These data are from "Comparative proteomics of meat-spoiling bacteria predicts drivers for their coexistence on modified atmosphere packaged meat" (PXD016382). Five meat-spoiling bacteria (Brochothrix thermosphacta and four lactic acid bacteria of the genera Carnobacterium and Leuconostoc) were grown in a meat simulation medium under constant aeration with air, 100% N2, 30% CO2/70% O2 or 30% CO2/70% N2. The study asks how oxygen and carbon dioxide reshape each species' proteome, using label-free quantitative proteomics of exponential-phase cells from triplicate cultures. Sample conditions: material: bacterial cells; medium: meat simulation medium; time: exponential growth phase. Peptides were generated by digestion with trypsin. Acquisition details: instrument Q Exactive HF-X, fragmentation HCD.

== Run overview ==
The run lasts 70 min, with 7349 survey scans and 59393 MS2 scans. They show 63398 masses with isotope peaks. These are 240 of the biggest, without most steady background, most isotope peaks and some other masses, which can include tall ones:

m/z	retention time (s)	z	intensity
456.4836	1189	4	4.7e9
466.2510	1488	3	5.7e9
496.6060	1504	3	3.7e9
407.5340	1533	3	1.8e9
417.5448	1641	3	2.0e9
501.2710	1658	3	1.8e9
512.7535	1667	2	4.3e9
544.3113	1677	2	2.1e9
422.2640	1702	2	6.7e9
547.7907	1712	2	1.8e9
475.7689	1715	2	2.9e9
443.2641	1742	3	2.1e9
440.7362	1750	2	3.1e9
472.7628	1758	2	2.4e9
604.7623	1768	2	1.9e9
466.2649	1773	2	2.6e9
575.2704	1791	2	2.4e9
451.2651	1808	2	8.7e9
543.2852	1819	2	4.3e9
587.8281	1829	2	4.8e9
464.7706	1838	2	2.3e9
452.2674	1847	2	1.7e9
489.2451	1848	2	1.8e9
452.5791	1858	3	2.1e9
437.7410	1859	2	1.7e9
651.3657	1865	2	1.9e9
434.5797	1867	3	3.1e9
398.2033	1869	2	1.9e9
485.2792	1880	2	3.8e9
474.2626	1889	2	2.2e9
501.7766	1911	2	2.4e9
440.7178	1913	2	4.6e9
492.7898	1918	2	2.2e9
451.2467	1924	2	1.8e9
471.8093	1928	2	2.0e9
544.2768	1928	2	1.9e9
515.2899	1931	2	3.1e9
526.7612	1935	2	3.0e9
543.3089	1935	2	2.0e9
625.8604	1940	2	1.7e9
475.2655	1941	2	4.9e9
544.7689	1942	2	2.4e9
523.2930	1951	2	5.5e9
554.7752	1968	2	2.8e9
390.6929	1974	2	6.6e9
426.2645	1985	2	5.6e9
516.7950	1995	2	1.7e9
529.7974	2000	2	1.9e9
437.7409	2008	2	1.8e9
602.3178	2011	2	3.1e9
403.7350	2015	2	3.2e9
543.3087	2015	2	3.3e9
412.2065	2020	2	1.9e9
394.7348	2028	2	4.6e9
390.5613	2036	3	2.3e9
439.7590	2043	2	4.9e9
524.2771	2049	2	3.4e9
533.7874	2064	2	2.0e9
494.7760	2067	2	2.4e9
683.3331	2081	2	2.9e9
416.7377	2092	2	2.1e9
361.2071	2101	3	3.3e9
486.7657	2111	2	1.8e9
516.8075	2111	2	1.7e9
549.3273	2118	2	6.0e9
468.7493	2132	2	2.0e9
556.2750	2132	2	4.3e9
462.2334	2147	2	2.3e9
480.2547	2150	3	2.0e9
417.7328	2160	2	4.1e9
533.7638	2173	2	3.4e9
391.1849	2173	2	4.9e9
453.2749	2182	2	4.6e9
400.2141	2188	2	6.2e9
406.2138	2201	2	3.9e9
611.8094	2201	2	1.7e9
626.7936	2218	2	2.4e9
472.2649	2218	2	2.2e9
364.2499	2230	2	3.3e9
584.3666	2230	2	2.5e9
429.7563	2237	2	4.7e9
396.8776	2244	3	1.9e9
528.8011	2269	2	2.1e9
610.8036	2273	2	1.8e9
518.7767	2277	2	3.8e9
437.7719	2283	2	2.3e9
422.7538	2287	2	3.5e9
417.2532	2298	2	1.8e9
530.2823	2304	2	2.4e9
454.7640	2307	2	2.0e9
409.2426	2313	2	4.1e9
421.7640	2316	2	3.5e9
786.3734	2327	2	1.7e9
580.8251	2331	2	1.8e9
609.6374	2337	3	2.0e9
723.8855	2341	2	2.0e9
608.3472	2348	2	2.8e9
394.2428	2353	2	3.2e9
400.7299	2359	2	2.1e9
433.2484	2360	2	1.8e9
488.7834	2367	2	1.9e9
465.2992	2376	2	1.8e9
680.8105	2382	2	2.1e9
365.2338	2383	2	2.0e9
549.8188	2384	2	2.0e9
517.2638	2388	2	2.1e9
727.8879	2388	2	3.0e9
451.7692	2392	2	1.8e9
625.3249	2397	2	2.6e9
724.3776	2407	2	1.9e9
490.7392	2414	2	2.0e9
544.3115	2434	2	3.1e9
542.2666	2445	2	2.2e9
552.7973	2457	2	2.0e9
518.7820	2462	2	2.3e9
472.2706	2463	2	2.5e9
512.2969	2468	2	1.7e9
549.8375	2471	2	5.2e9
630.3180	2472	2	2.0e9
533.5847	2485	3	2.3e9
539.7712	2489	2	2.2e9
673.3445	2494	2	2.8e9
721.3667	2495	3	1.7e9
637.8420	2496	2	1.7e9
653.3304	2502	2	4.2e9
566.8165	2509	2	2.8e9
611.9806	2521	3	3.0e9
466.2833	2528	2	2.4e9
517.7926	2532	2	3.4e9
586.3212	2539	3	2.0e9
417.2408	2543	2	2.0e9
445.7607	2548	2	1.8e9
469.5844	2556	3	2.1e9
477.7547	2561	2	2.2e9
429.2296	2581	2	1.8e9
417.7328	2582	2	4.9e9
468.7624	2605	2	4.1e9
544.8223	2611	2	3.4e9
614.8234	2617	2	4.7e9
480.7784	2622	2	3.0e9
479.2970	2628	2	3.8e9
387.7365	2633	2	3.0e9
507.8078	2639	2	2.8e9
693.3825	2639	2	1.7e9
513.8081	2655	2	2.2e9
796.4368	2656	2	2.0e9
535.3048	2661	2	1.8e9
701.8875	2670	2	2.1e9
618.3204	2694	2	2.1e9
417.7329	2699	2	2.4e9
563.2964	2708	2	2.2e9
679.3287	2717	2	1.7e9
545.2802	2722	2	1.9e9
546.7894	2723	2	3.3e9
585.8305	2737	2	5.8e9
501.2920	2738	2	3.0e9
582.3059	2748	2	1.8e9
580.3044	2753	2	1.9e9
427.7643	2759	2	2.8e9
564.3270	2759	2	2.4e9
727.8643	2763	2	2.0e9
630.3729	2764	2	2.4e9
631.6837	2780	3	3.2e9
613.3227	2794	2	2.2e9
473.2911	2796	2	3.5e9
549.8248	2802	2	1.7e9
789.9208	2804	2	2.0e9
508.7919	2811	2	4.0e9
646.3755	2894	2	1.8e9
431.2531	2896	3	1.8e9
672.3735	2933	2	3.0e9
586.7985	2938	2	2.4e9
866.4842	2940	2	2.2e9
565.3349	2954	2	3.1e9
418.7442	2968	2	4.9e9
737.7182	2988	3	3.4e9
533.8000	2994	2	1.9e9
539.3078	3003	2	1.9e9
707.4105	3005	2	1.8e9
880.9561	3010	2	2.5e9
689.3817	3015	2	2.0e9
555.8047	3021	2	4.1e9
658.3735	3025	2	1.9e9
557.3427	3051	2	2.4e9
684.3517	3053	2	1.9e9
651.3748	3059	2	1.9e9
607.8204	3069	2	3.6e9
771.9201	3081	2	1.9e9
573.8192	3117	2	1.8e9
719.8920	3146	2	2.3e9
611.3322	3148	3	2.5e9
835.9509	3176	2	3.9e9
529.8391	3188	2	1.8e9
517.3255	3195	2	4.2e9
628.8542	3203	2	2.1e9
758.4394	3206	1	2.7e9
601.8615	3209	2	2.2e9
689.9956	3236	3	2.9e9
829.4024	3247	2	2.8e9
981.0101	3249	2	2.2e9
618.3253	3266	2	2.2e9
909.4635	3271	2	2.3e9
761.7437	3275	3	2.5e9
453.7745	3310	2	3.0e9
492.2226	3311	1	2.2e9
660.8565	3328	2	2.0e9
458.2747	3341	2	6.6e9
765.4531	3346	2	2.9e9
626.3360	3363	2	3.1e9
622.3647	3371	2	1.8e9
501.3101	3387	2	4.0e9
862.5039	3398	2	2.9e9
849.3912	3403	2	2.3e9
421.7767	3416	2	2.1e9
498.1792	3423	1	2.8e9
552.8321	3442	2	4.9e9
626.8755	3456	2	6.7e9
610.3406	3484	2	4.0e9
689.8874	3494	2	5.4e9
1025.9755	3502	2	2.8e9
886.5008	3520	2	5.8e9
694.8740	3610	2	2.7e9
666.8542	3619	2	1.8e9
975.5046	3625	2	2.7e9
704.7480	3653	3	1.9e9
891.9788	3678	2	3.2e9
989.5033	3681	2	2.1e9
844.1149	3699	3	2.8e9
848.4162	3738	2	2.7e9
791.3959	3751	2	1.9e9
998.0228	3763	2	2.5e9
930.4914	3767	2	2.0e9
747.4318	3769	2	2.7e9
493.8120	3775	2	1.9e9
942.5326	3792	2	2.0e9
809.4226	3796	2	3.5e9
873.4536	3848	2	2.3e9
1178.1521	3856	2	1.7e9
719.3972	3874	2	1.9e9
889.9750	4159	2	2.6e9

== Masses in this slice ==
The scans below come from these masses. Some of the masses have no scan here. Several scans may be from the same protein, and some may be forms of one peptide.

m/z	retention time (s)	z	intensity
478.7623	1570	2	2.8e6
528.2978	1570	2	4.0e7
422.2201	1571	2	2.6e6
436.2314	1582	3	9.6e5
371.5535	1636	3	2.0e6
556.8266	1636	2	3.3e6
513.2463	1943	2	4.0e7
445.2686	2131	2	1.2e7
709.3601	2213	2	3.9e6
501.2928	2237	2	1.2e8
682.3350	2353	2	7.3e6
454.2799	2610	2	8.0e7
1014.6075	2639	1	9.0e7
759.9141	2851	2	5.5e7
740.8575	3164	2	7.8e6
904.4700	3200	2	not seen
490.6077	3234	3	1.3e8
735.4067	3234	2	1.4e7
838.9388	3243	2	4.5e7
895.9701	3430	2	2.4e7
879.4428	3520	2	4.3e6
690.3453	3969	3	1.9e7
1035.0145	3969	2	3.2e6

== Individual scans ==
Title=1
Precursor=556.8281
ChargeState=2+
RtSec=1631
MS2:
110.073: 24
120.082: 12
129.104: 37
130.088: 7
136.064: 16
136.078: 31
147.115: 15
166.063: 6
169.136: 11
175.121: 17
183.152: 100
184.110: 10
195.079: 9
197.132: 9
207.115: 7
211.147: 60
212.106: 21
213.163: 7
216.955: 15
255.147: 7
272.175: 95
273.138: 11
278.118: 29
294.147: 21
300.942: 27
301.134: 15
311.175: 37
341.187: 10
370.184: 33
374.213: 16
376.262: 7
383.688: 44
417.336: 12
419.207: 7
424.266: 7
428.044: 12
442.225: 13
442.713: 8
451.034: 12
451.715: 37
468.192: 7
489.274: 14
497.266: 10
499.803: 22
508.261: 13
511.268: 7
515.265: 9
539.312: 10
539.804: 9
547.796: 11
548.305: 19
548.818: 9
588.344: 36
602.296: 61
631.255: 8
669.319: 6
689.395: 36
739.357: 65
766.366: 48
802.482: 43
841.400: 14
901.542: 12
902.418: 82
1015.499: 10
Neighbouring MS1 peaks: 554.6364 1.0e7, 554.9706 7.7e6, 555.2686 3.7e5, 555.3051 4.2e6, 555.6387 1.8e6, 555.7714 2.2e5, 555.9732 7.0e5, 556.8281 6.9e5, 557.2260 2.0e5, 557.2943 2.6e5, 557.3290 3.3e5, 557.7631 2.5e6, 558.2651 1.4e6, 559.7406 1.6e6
Call: NPVLTPDKTK [0.99]
From: DoxX family protein (C122C_0622, A0A9Q3SWF1)
Interpreted peaks:
y1 147.115
y3 376.262
y5 588.344
y6 689.395
y7 802.482
y8 901.542
y9++ 499.803
b2 212.106
b3 311.175
b4 424.266
y1-H2O 129.104
y1-NH3 130.088
b2-NH3 195.079
b3-NH3 294.147
a2 184.110
p-NH3++ 548.305
int(PDK) 341.187

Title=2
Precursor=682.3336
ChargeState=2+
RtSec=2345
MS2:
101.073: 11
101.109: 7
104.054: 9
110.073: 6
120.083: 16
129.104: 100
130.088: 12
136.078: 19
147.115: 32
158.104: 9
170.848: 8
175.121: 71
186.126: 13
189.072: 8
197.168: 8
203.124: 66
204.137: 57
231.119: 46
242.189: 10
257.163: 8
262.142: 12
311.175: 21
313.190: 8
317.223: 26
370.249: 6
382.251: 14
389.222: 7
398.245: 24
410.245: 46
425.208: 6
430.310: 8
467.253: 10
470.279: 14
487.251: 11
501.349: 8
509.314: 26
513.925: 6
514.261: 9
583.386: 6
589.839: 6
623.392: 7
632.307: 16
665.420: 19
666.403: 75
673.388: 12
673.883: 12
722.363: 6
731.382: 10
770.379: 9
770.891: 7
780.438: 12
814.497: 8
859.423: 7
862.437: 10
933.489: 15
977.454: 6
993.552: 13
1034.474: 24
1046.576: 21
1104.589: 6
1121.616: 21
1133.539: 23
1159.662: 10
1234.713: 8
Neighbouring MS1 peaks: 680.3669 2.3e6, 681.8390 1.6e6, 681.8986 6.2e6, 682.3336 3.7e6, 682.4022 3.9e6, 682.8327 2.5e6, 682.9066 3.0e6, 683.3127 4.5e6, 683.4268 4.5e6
Call: MVVGDMVNENQK [0.90]
From: SLC45 family MFS transporter (KIJ12_07935, A0A9Q3SYV2)
Interpreted peaks:
y1 147.115
y3 389.222
y5 632.307
y6 731.382
y8 977.454
y9 1034.474
y10 1133.539
b2 231.119
y1-H2O 129.104
y1-NH3 130.088
y2-H2O 257.163
a2 203.124
imm Q 101.073
imm K 101.109
imm M 104.054

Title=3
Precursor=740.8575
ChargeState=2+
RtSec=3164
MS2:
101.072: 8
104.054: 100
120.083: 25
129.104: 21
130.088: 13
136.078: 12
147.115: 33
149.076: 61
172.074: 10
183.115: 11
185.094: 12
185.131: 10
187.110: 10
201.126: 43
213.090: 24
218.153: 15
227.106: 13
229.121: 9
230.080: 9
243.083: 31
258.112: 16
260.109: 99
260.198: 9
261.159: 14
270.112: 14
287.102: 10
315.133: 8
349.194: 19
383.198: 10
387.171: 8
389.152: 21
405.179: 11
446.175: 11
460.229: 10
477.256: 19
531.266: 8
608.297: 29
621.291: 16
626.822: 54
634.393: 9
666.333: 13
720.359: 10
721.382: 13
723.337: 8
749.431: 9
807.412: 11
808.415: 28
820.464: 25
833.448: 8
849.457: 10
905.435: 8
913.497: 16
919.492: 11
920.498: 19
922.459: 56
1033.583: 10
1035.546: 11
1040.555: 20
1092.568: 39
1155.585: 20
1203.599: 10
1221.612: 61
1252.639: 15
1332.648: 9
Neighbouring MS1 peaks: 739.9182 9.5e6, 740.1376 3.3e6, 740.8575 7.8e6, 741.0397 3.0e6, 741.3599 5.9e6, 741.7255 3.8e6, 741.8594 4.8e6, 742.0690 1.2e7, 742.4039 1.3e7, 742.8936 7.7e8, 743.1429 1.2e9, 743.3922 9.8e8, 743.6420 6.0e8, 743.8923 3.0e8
Call: MQEGINSLMQMAK [0.90]
From: Acetyl-coenzyme A carboxylase carboxyl transferase subunit beta (accD, A0A9Q3XSK7)
Interpreted peaks:
y1 147.115
y2 218.153
y3 349.194
y4 477.256
y5 608.297
y6 721.382
y7 808.415
y8 922.459
y9 1035.546
y10 1092.568
y11 1221.612
b2 260.109
b3 389.152
b4 446.175
y1-H2O 129.104
y1-NH3 130.088
y2-NH3 201.126
y4-NH3 460.229
y8-NH3 905.435
y11-H2O 1203.599
y12-NH3 1332.648
y12-H2O++ 666.333
b2-NH3 243.083
int(QE) 258.112
int(QEG) 315.133
imm Q 101.072
imm M 104.054

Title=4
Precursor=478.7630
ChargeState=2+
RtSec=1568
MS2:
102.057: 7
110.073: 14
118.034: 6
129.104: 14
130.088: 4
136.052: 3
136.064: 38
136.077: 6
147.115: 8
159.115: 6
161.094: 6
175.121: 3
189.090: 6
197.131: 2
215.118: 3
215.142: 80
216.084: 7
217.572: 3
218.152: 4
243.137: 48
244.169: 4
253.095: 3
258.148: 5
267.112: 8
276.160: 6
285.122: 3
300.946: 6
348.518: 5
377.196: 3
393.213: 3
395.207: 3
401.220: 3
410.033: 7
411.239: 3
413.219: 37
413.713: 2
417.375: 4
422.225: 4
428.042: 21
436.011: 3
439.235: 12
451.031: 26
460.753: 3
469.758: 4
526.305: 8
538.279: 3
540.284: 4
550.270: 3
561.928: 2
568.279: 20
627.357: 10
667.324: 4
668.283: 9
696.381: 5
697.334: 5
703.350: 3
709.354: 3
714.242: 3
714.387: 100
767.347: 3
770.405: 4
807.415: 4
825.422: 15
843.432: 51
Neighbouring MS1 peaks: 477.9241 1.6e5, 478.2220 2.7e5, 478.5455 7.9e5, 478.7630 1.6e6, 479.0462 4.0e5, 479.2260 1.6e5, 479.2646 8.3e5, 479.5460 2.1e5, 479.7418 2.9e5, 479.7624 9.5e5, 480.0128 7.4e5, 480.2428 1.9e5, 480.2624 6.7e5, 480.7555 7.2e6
Call: IESTIHEK [0.99]
From: Acetyl-coenzyme A carboxylase carboxyl transferase subunit beta (accD, A0A9Q3XSK7)
Interpreted peaks:
y1 147.115
y2 276.160
y3 413.219
y4 526.305
y5 627.357
y6 714.387
y7 843.432
b2 243.137
y1-H2O 129.104
y1-NH3 130.088
y2-H2O 258.148
y3-H2O 395.207
y6-H2O 696.381
y7-H2O 825.422
a2 215.142
p-H2O++ 469.758
int(ST-CO) 161.094
int(ST) 189.090
int(HE) 267.112
int(STIH) 439.235
imm E 102.057
imm H 110.073

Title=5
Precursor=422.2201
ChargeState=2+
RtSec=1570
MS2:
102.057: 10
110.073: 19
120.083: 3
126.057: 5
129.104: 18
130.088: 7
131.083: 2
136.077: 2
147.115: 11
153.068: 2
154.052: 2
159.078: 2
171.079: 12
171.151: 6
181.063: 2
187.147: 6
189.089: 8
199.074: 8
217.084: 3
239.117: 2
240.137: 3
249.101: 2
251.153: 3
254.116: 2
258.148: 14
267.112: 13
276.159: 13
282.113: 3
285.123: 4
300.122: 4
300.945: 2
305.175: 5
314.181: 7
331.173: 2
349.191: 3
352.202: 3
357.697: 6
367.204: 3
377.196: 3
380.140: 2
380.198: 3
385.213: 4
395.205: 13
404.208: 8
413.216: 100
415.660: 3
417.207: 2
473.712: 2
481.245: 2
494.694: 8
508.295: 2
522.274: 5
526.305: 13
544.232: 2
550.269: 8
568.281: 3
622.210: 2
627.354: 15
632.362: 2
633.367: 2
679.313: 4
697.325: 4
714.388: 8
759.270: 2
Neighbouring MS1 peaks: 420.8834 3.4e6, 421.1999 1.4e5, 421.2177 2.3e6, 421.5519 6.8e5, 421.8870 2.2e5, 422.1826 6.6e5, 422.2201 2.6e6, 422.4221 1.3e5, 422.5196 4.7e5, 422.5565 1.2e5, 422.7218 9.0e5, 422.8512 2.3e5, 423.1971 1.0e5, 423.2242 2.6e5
Against scan 4, the neutral mass is about 113.09 Da lighter. The two peak together, so the shorter may have broken off the longer in the ion source. Shared peaks include scan 4's y1, y2, y3, y4, y5 and y6.
Call: ESTIHEK [0.99]
From: Acetyl-coenzyme A carboxylase carboxyl transferase subunit beta (accD, A0A9Q3XSK7)
Interpreted peaks:
y1 147.115
y2 276.159
y3 413.216
y4 526.305
y5 627.354
y5++ 314.181
y6 714.388
y6++ 357.697
b2 217.084
b5 568.281
b6 697.325
y1-H2O 129.104
y1-NH3 130.088
y2-H2O 258.148
y3-H2O 395.205
y4-H2O 508.295
y5-H2O++ 305.175
b2-H2O 199.074
b3-H2O 300.122
b5-H2O 550.269
b6-H2O 679.313
a1 102.057
a2 189.089
int(HE-CO) 239.117
int(HE-H2O) 249.101
int(IH) 251.153
int(HE) 267.112
int(TIH) 352.202
int(IHE) 380.198
int(TIHE) 481.245
imm H 110.073

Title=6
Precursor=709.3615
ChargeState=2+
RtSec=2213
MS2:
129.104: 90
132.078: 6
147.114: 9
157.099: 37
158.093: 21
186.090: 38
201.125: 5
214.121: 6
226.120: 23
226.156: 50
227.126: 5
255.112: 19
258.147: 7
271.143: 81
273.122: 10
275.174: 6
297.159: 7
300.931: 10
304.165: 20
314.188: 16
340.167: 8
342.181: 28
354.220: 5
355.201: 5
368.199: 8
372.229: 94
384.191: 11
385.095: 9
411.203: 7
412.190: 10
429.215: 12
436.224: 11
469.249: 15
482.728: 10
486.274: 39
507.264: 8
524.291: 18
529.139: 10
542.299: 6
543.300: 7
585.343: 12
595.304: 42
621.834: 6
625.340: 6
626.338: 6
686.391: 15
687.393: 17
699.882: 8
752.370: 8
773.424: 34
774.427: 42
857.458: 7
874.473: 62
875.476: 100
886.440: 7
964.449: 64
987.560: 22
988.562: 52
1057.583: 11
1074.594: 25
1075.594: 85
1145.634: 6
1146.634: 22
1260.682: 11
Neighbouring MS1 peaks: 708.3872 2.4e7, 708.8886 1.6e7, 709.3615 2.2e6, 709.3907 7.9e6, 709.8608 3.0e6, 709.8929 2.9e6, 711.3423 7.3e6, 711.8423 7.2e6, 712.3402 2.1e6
Call: LDPKPDGYLDER [0.90]
From: Energy-coupling factor transporter ATPase (KII88_06455, A0AB35G0A7)
Interpreted peaks:
y2 304.165
y6 752.370
y8 964.449
y8++ 482.728
y10++ 595.304
b8 886.440
y1-NH3 158.093
a2 201.125

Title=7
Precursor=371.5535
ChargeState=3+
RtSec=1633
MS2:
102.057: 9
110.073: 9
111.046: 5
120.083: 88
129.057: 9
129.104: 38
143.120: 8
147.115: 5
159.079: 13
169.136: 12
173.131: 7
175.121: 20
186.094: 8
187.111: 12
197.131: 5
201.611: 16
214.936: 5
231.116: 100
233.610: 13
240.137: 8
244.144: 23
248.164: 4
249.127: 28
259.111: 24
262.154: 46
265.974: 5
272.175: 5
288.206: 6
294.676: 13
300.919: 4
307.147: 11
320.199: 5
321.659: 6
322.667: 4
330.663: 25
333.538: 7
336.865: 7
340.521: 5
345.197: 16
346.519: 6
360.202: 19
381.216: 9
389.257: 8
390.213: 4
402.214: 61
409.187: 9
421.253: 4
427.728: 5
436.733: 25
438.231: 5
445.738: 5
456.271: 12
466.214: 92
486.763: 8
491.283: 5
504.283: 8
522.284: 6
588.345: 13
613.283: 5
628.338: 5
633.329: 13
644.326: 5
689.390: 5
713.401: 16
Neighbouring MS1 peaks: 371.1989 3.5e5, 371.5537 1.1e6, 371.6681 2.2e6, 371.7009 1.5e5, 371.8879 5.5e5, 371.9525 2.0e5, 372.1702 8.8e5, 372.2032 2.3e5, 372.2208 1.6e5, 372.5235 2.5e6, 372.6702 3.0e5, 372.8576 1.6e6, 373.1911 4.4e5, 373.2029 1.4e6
The same neutral mass as scan 1, in a different charge state and at about the same time. The peaks in common include that scan's y1, y5 and y6.
Call: NPVLTPDKTK [0.90]
From: DoxX family protein (C122C_0622, A0A9Q3SWF1)
Interpreted peaks:
y1 147.115
y2 248.164
y4 491.283
y5 588.345
y5++ 294.676
y6 689.390
y6++ 345.197
y9+++ 333.538
y1-H2O 129.104

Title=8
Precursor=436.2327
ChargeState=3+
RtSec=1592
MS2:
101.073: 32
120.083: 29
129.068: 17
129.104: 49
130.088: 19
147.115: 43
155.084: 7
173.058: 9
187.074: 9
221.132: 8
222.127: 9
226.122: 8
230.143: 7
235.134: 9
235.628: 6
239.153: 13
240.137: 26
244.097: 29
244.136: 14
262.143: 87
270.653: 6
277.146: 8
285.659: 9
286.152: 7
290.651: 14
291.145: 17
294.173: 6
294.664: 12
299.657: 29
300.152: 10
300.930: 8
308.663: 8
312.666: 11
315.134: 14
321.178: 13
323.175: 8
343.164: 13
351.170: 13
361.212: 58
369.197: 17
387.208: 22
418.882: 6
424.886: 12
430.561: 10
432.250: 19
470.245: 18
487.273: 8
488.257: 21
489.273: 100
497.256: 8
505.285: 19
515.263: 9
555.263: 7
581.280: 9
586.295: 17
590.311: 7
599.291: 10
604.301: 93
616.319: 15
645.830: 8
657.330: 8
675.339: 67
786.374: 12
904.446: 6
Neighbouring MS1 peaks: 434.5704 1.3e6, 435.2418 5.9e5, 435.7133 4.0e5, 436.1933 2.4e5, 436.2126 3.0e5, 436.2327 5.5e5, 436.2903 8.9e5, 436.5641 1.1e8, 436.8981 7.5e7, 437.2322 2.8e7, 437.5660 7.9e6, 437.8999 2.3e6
Call: not identified

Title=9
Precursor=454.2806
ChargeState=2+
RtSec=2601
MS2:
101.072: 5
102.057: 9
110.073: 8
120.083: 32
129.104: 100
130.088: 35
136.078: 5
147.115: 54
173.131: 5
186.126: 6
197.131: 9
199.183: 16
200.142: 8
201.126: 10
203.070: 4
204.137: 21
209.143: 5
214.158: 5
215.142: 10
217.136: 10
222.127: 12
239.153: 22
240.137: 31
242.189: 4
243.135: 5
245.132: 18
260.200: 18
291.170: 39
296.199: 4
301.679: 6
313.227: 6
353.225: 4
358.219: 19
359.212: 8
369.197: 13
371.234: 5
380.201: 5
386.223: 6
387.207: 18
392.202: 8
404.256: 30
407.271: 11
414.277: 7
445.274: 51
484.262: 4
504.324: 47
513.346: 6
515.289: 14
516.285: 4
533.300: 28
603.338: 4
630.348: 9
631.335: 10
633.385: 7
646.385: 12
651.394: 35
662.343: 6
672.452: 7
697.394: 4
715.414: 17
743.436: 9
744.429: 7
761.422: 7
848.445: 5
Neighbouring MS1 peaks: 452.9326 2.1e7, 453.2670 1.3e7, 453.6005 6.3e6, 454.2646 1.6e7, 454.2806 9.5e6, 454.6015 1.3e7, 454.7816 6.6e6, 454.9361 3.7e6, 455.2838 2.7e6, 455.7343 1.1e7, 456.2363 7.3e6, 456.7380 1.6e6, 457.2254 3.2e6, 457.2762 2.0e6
Call: QKFPFLK [0.99]
From: DoxX family protein (C122C_0622, A0A9Q3SWF1)
Interpreted peaks:
y1 147.115
y2 260.200
y3 407.271
y4 504.324
y5 651.394
y1-H2O 129.104
y1-NH3 130.088
y2-H2O 242.189
b2-H2O 239.153
b2-NH3 240.137
b3-H2O 386.223
b3-NH3 387.207
b4-NH3 484.262
b5-H2O 630.348
b5-NH3 631.335
b6-H2O 743.436
a1 101.072
p-H2O++ 445.274
int(FP-CO) 217.136
int(FP) 245.132
int(PFL) 358.219
int(FPF) 392.202
imm F 120.083
Further peaks fit a co-eluting peptide: AKLTVSDLELSGK (3+), giving b2 200.142, y2 204.137, y3 291.170, b3 313.227, y4 404.256, b4 414.277, b5 513.346, y5 533.300, y6 646.385, y8 848.445

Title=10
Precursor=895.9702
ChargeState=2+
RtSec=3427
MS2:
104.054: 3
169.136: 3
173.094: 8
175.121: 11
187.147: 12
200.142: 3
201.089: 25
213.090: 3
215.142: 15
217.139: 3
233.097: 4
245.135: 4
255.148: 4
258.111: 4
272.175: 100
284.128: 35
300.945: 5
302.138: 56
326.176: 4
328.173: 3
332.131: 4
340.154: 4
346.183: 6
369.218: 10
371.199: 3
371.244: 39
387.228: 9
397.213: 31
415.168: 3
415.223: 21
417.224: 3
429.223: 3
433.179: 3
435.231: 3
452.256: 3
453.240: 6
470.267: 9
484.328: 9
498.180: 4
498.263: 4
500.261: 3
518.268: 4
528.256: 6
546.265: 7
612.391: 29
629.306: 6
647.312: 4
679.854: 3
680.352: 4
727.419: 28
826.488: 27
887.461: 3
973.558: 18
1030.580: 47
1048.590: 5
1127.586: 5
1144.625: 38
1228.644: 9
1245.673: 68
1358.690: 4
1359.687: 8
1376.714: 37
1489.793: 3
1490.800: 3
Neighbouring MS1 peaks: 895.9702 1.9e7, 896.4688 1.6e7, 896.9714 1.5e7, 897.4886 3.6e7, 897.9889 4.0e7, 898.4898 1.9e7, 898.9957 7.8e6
Call: AETLMTNGFVDQIVPR [0.99]
From: Acetyl-coenzyme A carboxylase carboxyl transferase subunit beta (accD, A0A9Q3XSK7)
Interpreted peaks:
y1 175.121
y2 272.175
y3 371.244
y4 484.328
y5 612.391
y6 727.419
y7 826.488
y8 973.558
y9 1030.580
y10 1144.625
y11 1245.673
y12 1376.714
y13 1489.793
b2 201.089
b3 302.138
b4 415.223
b5 546.265
b6 647.312
y2-NH3 255.148
y11-NH3 1228.644
y12-NH3 1359.687
y12-H2O++ 679.854
y12-NH3++ 680.352
b3-H2O 284.128
b4-H2O 397.213
b5-H2O 528.256
b6-H2O 629.306
a2 173.094
a4 387.228
a5 518.268
p-NH3++ 887.461
int(TL-CO) 187.147
int(TL) 215.142
int(LM-CO) 217.139
int(MT) 233.097
int(LM) 245.135
int(TLM-H2O) 328.173
int(TLM) 346.183
imm M 104.054
y13 isotope 1490.800

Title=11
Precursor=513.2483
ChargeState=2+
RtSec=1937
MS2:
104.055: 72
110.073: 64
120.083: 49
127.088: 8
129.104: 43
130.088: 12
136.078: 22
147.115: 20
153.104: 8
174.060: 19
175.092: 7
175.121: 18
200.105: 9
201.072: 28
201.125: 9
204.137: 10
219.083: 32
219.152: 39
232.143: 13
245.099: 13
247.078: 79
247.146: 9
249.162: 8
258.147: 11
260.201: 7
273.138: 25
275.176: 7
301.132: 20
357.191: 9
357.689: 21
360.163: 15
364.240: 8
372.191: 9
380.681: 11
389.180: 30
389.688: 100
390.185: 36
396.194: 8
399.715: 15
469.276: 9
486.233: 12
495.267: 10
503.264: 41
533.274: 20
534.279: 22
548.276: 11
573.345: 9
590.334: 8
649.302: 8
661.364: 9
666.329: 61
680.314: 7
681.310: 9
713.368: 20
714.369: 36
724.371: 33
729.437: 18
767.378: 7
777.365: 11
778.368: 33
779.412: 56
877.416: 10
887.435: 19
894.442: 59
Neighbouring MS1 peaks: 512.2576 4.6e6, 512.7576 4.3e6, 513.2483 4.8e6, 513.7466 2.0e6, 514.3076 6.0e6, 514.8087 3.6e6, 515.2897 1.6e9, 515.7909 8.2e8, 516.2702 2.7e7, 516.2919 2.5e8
Call: MDLYNNQK [0.99]
From: Acetyl-coenzyme A carboxylase carboxyl transferase subunit beta (accD, A0A9Q3XSK7)
Interpreted peaks:
y1 147.115
y2 275.176
y4 503.264
y5 666.329
y6 779.412
y7 894.442
b2 247.078
b3 360.163
y1-H2O 129.104
y1-NH3 130.088
y2-NH3 258.147
y3-NH3 372.191
y4-NH3 486.233
y5-NH3 649.302
y7-NH3 877.416
a2 219.083
imm M 104.055
imm Y 136.078

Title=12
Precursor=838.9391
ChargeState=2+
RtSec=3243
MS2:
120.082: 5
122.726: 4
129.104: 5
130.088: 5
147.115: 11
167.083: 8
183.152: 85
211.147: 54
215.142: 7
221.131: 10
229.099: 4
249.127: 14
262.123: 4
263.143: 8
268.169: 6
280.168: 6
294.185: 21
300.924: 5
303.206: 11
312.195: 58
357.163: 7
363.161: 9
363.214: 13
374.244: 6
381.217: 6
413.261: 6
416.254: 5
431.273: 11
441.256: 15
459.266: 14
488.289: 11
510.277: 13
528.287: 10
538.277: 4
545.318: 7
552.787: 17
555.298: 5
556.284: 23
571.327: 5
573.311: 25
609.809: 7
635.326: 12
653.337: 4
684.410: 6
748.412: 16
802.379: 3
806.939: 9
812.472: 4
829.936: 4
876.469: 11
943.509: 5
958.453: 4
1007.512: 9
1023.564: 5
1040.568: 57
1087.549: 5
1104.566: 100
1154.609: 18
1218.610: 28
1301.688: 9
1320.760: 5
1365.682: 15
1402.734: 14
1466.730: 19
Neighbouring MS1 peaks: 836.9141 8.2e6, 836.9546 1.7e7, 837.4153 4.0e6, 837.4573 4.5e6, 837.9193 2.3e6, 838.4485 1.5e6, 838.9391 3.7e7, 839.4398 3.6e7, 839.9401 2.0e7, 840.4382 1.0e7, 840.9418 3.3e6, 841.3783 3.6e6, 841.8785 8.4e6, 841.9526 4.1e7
Call: unassigned

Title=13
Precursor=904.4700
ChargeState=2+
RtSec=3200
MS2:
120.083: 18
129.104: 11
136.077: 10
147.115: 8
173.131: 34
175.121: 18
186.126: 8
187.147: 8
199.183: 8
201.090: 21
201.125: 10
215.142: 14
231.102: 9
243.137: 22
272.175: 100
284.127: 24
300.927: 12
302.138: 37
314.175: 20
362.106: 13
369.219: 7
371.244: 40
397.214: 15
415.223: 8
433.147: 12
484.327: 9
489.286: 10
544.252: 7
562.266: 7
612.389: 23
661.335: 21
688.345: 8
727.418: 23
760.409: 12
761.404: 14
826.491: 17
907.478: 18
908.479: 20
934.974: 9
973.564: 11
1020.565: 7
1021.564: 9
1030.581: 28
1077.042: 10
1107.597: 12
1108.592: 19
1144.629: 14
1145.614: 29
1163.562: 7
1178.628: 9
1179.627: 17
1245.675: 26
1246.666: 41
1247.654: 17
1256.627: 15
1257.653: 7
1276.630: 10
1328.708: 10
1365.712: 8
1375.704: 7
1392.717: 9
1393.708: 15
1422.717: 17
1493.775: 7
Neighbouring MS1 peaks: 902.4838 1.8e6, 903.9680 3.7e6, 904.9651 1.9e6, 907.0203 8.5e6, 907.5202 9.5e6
Call: AETLM[+15.9949]TNGFVDQIVPR with an M+1 precursor [0.98]
From: Acetyl-coenzyme A carboxylase carboxyl transferase subunit beta (accD, A0A9Q3XSK7)
Interpreted peaks:
y1 175.121
y2 272.175
y3 371.244
y4 484.327
y5 612.389
y6 727.418
y7 826.491
y8 973.564
y9 1030.581
y10 1144.629
y11 1245.675
y12 1392.717
b2 201.090
b3 302.138
b4 415.223
b5 562.266
y12-CH4SO 1328.708
y12-NH3++ 688.345
b3-H2O 284.127
b4-H2O 397.214
b5-H2O 544.252
int(TL-CO) 187.147
int(TL) 215.142
int(ET) 231.102
imm F 120.083

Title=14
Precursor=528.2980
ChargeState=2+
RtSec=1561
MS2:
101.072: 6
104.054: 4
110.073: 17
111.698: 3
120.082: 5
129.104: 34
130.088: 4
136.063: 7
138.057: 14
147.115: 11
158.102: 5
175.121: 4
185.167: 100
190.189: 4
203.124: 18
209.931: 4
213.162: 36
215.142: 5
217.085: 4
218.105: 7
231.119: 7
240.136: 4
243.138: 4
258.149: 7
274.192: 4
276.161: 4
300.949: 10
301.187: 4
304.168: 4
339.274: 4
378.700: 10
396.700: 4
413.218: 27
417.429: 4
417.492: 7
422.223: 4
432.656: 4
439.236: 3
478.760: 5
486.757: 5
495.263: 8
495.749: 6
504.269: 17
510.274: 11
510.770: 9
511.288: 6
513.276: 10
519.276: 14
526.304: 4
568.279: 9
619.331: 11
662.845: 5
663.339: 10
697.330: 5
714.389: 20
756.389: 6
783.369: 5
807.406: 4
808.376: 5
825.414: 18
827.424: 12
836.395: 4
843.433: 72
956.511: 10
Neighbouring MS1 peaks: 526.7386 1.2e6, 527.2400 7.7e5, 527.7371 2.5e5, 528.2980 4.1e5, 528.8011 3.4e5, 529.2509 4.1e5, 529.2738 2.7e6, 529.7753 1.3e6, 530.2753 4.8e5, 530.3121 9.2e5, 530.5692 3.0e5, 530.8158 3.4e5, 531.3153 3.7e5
Relative to scan 4, the neutral mass is about 99.07 Da heavier. The two peak together, so the shorter may have broken off the longer in the ion source. Recurring here: that scan's y1, y2, y3, y4, y6 and y7.
Call: VIESTIHEK [0.99]
From: Acetyl-coenzyme A carboxylase carboxyl transferase subunit beta (accD, A0A9Q3XSK7)
Interpreted peaks:
y1 147.115
y2 276.161
y3 413.218
y4 526.304
y6 714.389
y7 843.433
y7++ 422.223
y8 956.511
y8++ 478.760
b2 213.162
y1-H2O 129.104
y1-NH3 130.088
y2-H2O 258.149
y7-H2O 825.414
a2 185.167
int(TI) 215.142
int(ES) 217.085
int(IE) 243.138
int(STIH) 439.236
imm H 110.073

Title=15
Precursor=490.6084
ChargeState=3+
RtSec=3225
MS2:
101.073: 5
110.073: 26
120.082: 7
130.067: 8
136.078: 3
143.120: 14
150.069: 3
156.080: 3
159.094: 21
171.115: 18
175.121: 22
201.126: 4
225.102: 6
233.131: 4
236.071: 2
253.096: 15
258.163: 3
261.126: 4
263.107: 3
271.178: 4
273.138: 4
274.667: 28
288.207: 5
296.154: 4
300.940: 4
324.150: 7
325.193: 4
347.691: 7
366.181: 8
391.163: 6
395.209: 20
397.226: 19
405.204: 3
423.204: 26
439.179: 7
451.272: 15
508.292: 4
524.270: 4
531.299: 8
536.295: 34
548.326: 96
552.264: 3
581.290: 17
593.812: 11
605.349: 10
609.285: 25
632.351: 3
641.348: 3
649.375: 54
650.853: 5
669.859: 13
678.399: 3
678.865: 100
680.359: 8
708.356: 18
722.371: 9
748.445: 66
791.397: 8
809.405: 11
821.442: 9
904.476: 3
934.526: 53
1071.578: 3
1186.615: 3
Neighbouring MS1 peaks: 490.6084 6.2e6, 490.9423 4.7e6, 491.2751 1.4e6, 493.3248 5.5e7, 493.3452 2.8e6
Call: IGLDHWVTPYLR [0.99]
From: DoxX family protein (C122C_0622, A0A9Q3SWF1)
Interpreted peaks:
y1 175.121
y2 288.207
y3 451.272
y4 548.326
y4++ 274.667
y5 649.375
y5++ 325.193
y6 748.445
y7 934.526
y8 1071.578
y8++ 536.295
y9 1186.615
y9++ 593.812
y11++ 678.865
b2 171.115
b6 722.371
b7 821.442
y2-NH3 271.178
y4-NH3 531.299
y5-NH3 632.351
y10-H2O++ 641.348
y11-H2O++ 669.859
b8-H2O 904.476
a2 143.120
int(VT) 201.126
int(DH-CO) 225.102
int(PY-CO) 233.131
int(DH) 253.096
int(PY) 261.126
int(HW-CO) 296.154
int(HW) 324.150
int(LDH) 366.181
int(GLDH) 423.204
int(DHW) 439.179
int(HWVT) 524.270
int(LDHW) 552.264
imm H 110.073
imm Y 136.078
imm W 159.094

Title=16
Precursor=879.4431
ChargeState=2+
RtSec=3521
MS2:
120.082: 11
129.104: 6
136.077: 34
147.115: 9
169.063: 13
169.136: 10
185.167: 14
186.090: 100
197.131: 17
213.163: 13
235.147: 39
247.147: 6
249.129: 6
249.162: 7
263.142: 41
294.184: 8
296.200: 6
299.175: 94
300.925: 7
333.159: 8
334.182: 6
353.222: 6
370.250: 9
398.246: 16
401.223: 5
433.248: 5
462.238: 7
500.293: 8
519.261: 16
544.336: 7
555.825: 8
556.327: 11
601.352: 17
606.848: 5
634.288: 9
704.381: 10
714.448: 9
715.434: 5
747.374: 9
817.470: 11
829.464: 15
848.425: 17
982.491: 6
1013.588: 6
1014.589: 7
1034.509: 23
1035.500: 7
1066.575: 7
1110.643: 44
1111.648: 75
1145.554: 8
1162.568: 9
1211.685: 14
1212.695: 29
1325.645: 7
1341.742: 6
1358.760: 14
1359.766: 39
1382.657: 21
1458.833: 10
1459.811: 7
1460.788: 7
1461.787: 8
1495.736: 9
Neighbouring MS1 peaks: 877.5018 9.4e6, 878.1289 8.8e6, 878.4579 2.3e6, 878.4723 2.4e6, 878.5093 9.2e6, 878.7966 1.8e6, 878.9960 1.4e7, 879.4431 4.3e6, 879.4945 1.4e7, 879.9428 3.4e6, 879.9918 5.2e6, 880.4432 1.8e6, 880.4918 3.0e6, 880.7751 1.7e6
Call: VYLGYQWTLDGWEK [0.99]
From: DoxX family protein (C122C_0622, A0A9Q3SWF1)
Interpreted peaks:
y1 147.115
y3 462.238
y4 519.261
y5 634.288
y6 747.374
y7 848.425
y8 1034.509
y9 1162.568
y10 1325.645
y11 1382.657
y12 1495.736
b2 263.142
b4 433.248
y1-H2O 129.104
y9-NH3 1145.554
a2 235.147
int(YLG) 334.182
int(WTL) 401.223
imm Y 136.077

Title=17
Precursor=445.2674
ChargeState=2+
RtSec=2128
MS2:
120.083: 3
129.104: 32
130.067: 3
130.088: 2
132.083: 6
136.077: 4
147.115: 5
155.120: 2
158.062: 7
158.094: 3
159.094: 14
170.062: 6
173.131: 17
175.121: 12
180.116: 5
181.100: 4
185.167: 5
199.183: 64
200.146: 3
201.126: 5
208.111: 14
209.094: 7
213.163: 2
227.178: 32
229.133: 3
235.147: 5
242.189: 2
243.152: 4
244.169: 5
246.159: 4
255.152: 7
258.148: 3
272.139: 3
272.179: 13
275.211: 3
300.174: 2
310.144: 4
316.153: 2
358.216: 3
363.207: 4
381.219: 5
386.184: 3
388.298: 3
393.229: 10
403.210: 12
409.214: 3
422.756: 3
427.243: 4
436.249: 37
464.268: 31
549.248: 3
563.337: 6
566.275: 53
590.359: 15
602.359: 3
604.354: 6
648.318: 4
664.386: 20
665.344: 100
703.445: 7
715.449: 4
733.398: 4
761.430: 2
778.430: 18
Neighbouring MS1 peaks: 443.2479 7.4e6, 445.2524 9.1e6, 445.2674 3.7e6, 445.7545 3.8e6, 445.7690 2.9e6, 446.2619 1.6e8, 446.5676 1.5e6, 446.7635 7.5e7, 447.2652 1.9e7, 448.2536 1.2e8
Call: WLSDLKK [0.99]
From: Energy-coupling factor transporter ATPase (KII88_06455, A0AB35G0A7)
Interpreted peaks:
y1 147.115
y2 275.211
y3 388.298
y5 590.359
y6 703.445
b2 300.174
y1-H2O 129.104
y1-NH3 130.088
b6-H2O++ 363.207
a2 272.179
imm W 159.094
Further peaks fit a co-eluting peptide: LLVYNNR (2+), giving y1 175.121, b2 227.178, y3 403.210, y4 566.275, y5 665.344, y6 778.430

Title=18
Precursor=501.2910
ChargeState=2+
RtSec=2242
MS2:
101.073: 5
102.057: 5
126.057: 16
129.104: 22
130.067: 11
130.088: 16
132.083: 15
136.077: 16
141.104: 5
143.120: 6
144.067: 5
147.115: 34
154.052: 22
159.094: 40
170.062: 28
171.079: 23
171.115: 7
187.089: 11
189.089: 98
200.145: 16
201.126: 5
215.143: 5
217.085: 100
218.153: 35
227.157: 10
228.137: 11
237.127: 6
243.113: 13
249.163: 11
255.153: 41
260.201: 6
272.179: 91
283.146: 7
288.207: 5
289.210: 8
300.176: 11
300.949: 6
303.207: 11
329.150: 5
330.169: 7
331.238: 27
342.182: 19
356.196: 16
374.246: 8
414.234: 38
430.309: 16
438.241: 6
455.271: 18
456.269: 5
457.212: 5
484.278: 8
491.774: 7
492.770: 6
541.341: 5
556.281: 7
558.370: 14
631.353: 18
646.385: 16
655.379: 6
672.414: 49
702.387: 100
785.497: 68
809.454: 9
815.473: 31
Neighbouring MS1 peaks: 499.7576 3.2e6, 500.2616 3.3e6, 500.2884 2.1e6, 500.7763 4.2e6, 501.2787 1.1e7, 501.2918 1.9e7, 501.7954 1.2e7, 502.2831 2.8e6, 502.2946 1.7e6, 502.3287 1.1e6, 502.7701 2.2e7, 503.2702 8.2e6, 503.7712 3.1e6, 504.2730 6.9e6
Call: SELNQVIAK [0.99]
From: Acetyl-coenzyme A carboxylase carboxyl transferase subunit beta (accD, A0A9Q3XSK7)
Interpreted peaks:
y1 147.115
y2 218.153
y3 331.238
y4 430.309
y5 558.370
y6 672.414
y7 785.497
b2 217.085
b3 330.169
y1-H2O 129.104
y1-NH3 130.088
y2-NH3 201.126
y5-NH3 541.341
a2 189.089
int(NQV) 342.182
int(LNQ) 356.196
imm Q 101.073
imm E 102.057
Further peaks fit a co-eluting peptide: WIAEQAGVK (2+), giving b2 300.176, y3 303.207, y4 374.246, y6 631.353, y7 702.387, y8 815.473

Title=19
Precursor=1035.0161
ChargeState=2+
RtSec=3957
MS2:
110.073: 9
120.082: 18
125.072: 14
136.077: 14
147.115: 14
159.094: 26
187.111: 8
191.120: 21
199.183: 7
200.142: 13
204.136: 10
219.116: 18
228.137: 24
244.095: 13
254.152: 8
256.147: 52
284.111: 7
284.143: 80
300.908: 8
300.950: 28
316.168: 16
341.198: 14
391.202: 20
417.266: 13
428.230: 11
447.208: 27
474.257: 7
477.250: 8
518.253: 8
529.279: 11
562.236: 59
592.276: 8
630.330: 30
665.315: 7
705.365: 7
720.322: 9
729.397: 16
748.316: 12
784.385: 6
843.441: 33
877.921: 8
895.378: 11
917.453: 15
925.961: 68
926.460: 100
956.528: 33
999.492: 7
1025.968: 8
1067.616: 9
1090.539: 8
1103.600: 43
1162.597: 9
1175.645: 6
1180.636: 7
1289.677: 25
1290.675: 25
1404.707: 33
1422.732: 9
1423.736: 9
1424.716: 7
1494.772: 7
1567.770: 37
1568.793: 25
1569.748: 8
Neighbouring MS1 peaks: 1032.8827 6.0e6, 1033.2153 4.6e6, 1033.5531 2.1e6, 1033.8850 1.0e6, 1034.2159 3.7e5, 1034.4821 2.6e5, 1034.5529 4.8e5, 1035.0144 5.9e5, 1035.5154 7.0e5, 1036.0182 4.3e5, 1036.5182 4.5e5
Call: AFPWYDWFLNVTTSHGK [0.99]
From: DoxX family protein (C122C_0622, A0A9Q3SWF1)
Interpreted peaks:
y1 147.115
y2 204.136
y3 341.198
y4 428.230
y5 529.279
y6 630.330
y7 729.397
y8 843.441
y9 956.528
y10 1103.600
y11 1289.677
y12 1404.707
y13 1567.770
y13++ 784.385
y15++ 925.961
y16++ 999.492
b2 219.116
b3 316.168
b5 665.315
y2-NH3 187.111
a2 191.120
int(LN-CO) 200.142
int(LN) 228.137
int(PW-CO) 256.147
int(PW) 284.143
int(PWY) 447.208
int(PWYD) 562.236
int(PWYDW) 748.316
imm H 110.073
imm F 120.082
imm Y 136.077
imm W 159.094
y15++ isotope 926.460
y11 isotope 1290.675

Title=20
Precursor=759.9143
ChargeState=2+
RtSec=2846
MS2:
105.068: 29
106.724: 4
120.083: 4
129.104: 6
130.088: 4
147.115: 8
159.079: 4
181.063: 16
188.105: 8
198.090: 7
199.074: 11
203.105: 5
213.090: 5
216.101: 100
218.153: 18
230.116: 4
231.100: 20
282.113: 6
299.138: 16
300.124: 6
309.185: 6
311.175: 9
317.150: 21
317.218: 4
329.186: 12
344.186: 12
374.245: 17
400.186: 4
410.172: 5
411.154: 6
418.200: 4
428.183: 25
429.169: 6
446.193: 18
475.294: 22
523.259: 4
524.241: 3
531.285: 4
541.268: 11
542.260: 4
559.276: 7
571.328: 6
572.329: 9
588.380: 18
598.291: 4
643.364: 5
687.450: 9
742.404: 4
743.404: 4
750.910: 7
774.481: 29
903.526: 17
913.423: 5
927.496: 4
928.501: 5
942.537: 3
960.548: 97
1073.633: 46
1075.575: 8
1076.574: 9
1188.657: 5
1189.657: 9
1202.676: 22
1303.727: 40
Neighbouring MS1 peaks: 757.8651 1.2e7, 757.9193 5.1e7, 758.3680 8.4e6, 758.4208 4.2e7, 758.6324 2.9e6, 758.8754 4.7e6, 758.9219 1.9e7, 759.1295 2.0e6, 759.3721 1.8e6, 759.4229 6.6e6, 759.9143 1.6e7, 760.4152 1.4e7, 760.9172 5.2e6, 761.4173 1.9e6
Call: SQTELGESVLTGVAK [0.99]
From: Acetyl-coenzyme A carboxylase carboxyl transferase subunit beta (accD, A0A9Q3XSK7)
Interpreted peaks:
y1 147.115
y2 218.153
y4 374.245
y5 475.294
y6 588.380
y7 687.450
y8 774.481
y9 903.526
y10 960.548
y11 1073.633
y12 1202.676
y13 1303.727
b2 216.101
b3 317.150
b4 446.193
b5 559.276
y1-H2O 129.104
y1-NH3 130.088
y10-H2O 942.537
y13-H2O++ 643.364
b2-H2O 198.090
b2-NH3 199.074
b3-H2O 299.138
b3-NH3 300.124
b4-H2O 428.183
b4-NH3 429.169
b5-H2O 541.268
b6-H2O 598.291
a2 188.105
a4 418.200
a5 531.285
p-H2O++ 750.910
int(TG) 159.079
int(TE-CO) 203.105
int(TE-H2O) 213.090
int(QT) 230.116
int(TE) 231.100
int(TGVA) 329.186
int(TEL) 344.186

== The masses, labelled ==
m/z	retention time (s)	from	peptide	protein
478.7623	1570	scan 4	IESTIHEK	accD
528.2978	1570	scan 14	VIESTIHEK	accD
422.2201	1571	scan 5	ESTIHEK	accD
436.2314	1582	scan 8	no label	-
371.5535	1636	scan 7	NPVLTPDKTK	DoxX family protein (A0A9Q3SWF1)
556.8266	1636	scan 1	NPVLTPDKTK	DoxX family protein (A0A9Q3SWF1)
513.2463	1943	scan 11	MDLYNNQK	accD
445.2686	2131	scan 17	WLSDLKK	Energy-coupling factor transporter ATPase (A0AB35G0A7)
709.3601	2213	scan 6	LDPKPDGYLDER	Energy-coupling factor transporter ATPase (A0AB35G0A7)
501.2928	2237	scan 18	SELNQVIAK	accD
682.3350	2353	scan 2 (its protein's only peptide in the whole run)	MVVGDMVNENQK	SLC45 family MFS transporter (A0A9Q3SYV2) (rests on one peptide)
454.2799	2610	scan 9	QKFPFLK	DoxX family protein (A0A9Q3SWF1)
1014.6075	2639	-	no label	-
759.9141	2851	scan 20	SQTELGESVLTGVAK	accD
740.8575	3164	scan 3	MQEGINSLMQMAK	accD
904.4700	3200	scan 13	AETLM[+15.9949]TNGFVDQIVPR with an M+1 precursor	accD
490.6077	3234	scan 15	IGLDHWVTPYLR	DoxX family protein (A0A9Q3SWF1)
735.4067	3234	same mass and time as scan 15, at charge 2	IGLDHWVTPYLR	DoxX family protein (A0A9Q3SWF1)
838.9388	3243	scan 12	no label	-
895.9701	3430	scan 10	AETLMTNGFVDQIVPR	accD
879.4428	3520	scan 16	VYLGYQWTLDGWEK	DoxX family protein (A0A9Q3SWF1)
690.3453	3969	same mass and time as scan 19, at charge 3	AFPWYDWFLNVTTSHGK	DoxX family protein (A0A9Q3SWF1)
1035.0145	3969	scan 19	AFPWYDWFLNVTTSHGK	DoxX family protein (A0A9Q3SWF1)

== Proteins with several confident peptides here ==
- Scans 1, 7, 9, 15, 16 and 19: 5 peptides of DoxX family protein (C122C_0622, A0A9Q3SWF1). These scans cover residues 20-33, 52-78 and 147-165 of its 170 residues.
- Scans 3, 4, 5, 10, 11, 13, 14, 18 and 20: 8 peptides of Acetyl-coenzyme A carboxylase carboxyl transferase subunit beta (accD, A0A9Q3XSK7). These scans cover residues 1-8, 97-111, 164-176, 229-237 and 245-269 of its 279 residues.
- Scans 6 and 17: 2 peptides of Energy-coupling factor transporter ATPase (KII88_06455, A0AB35G0A7). These scans cover residues 251-262 and 267-273 of its 273 residues.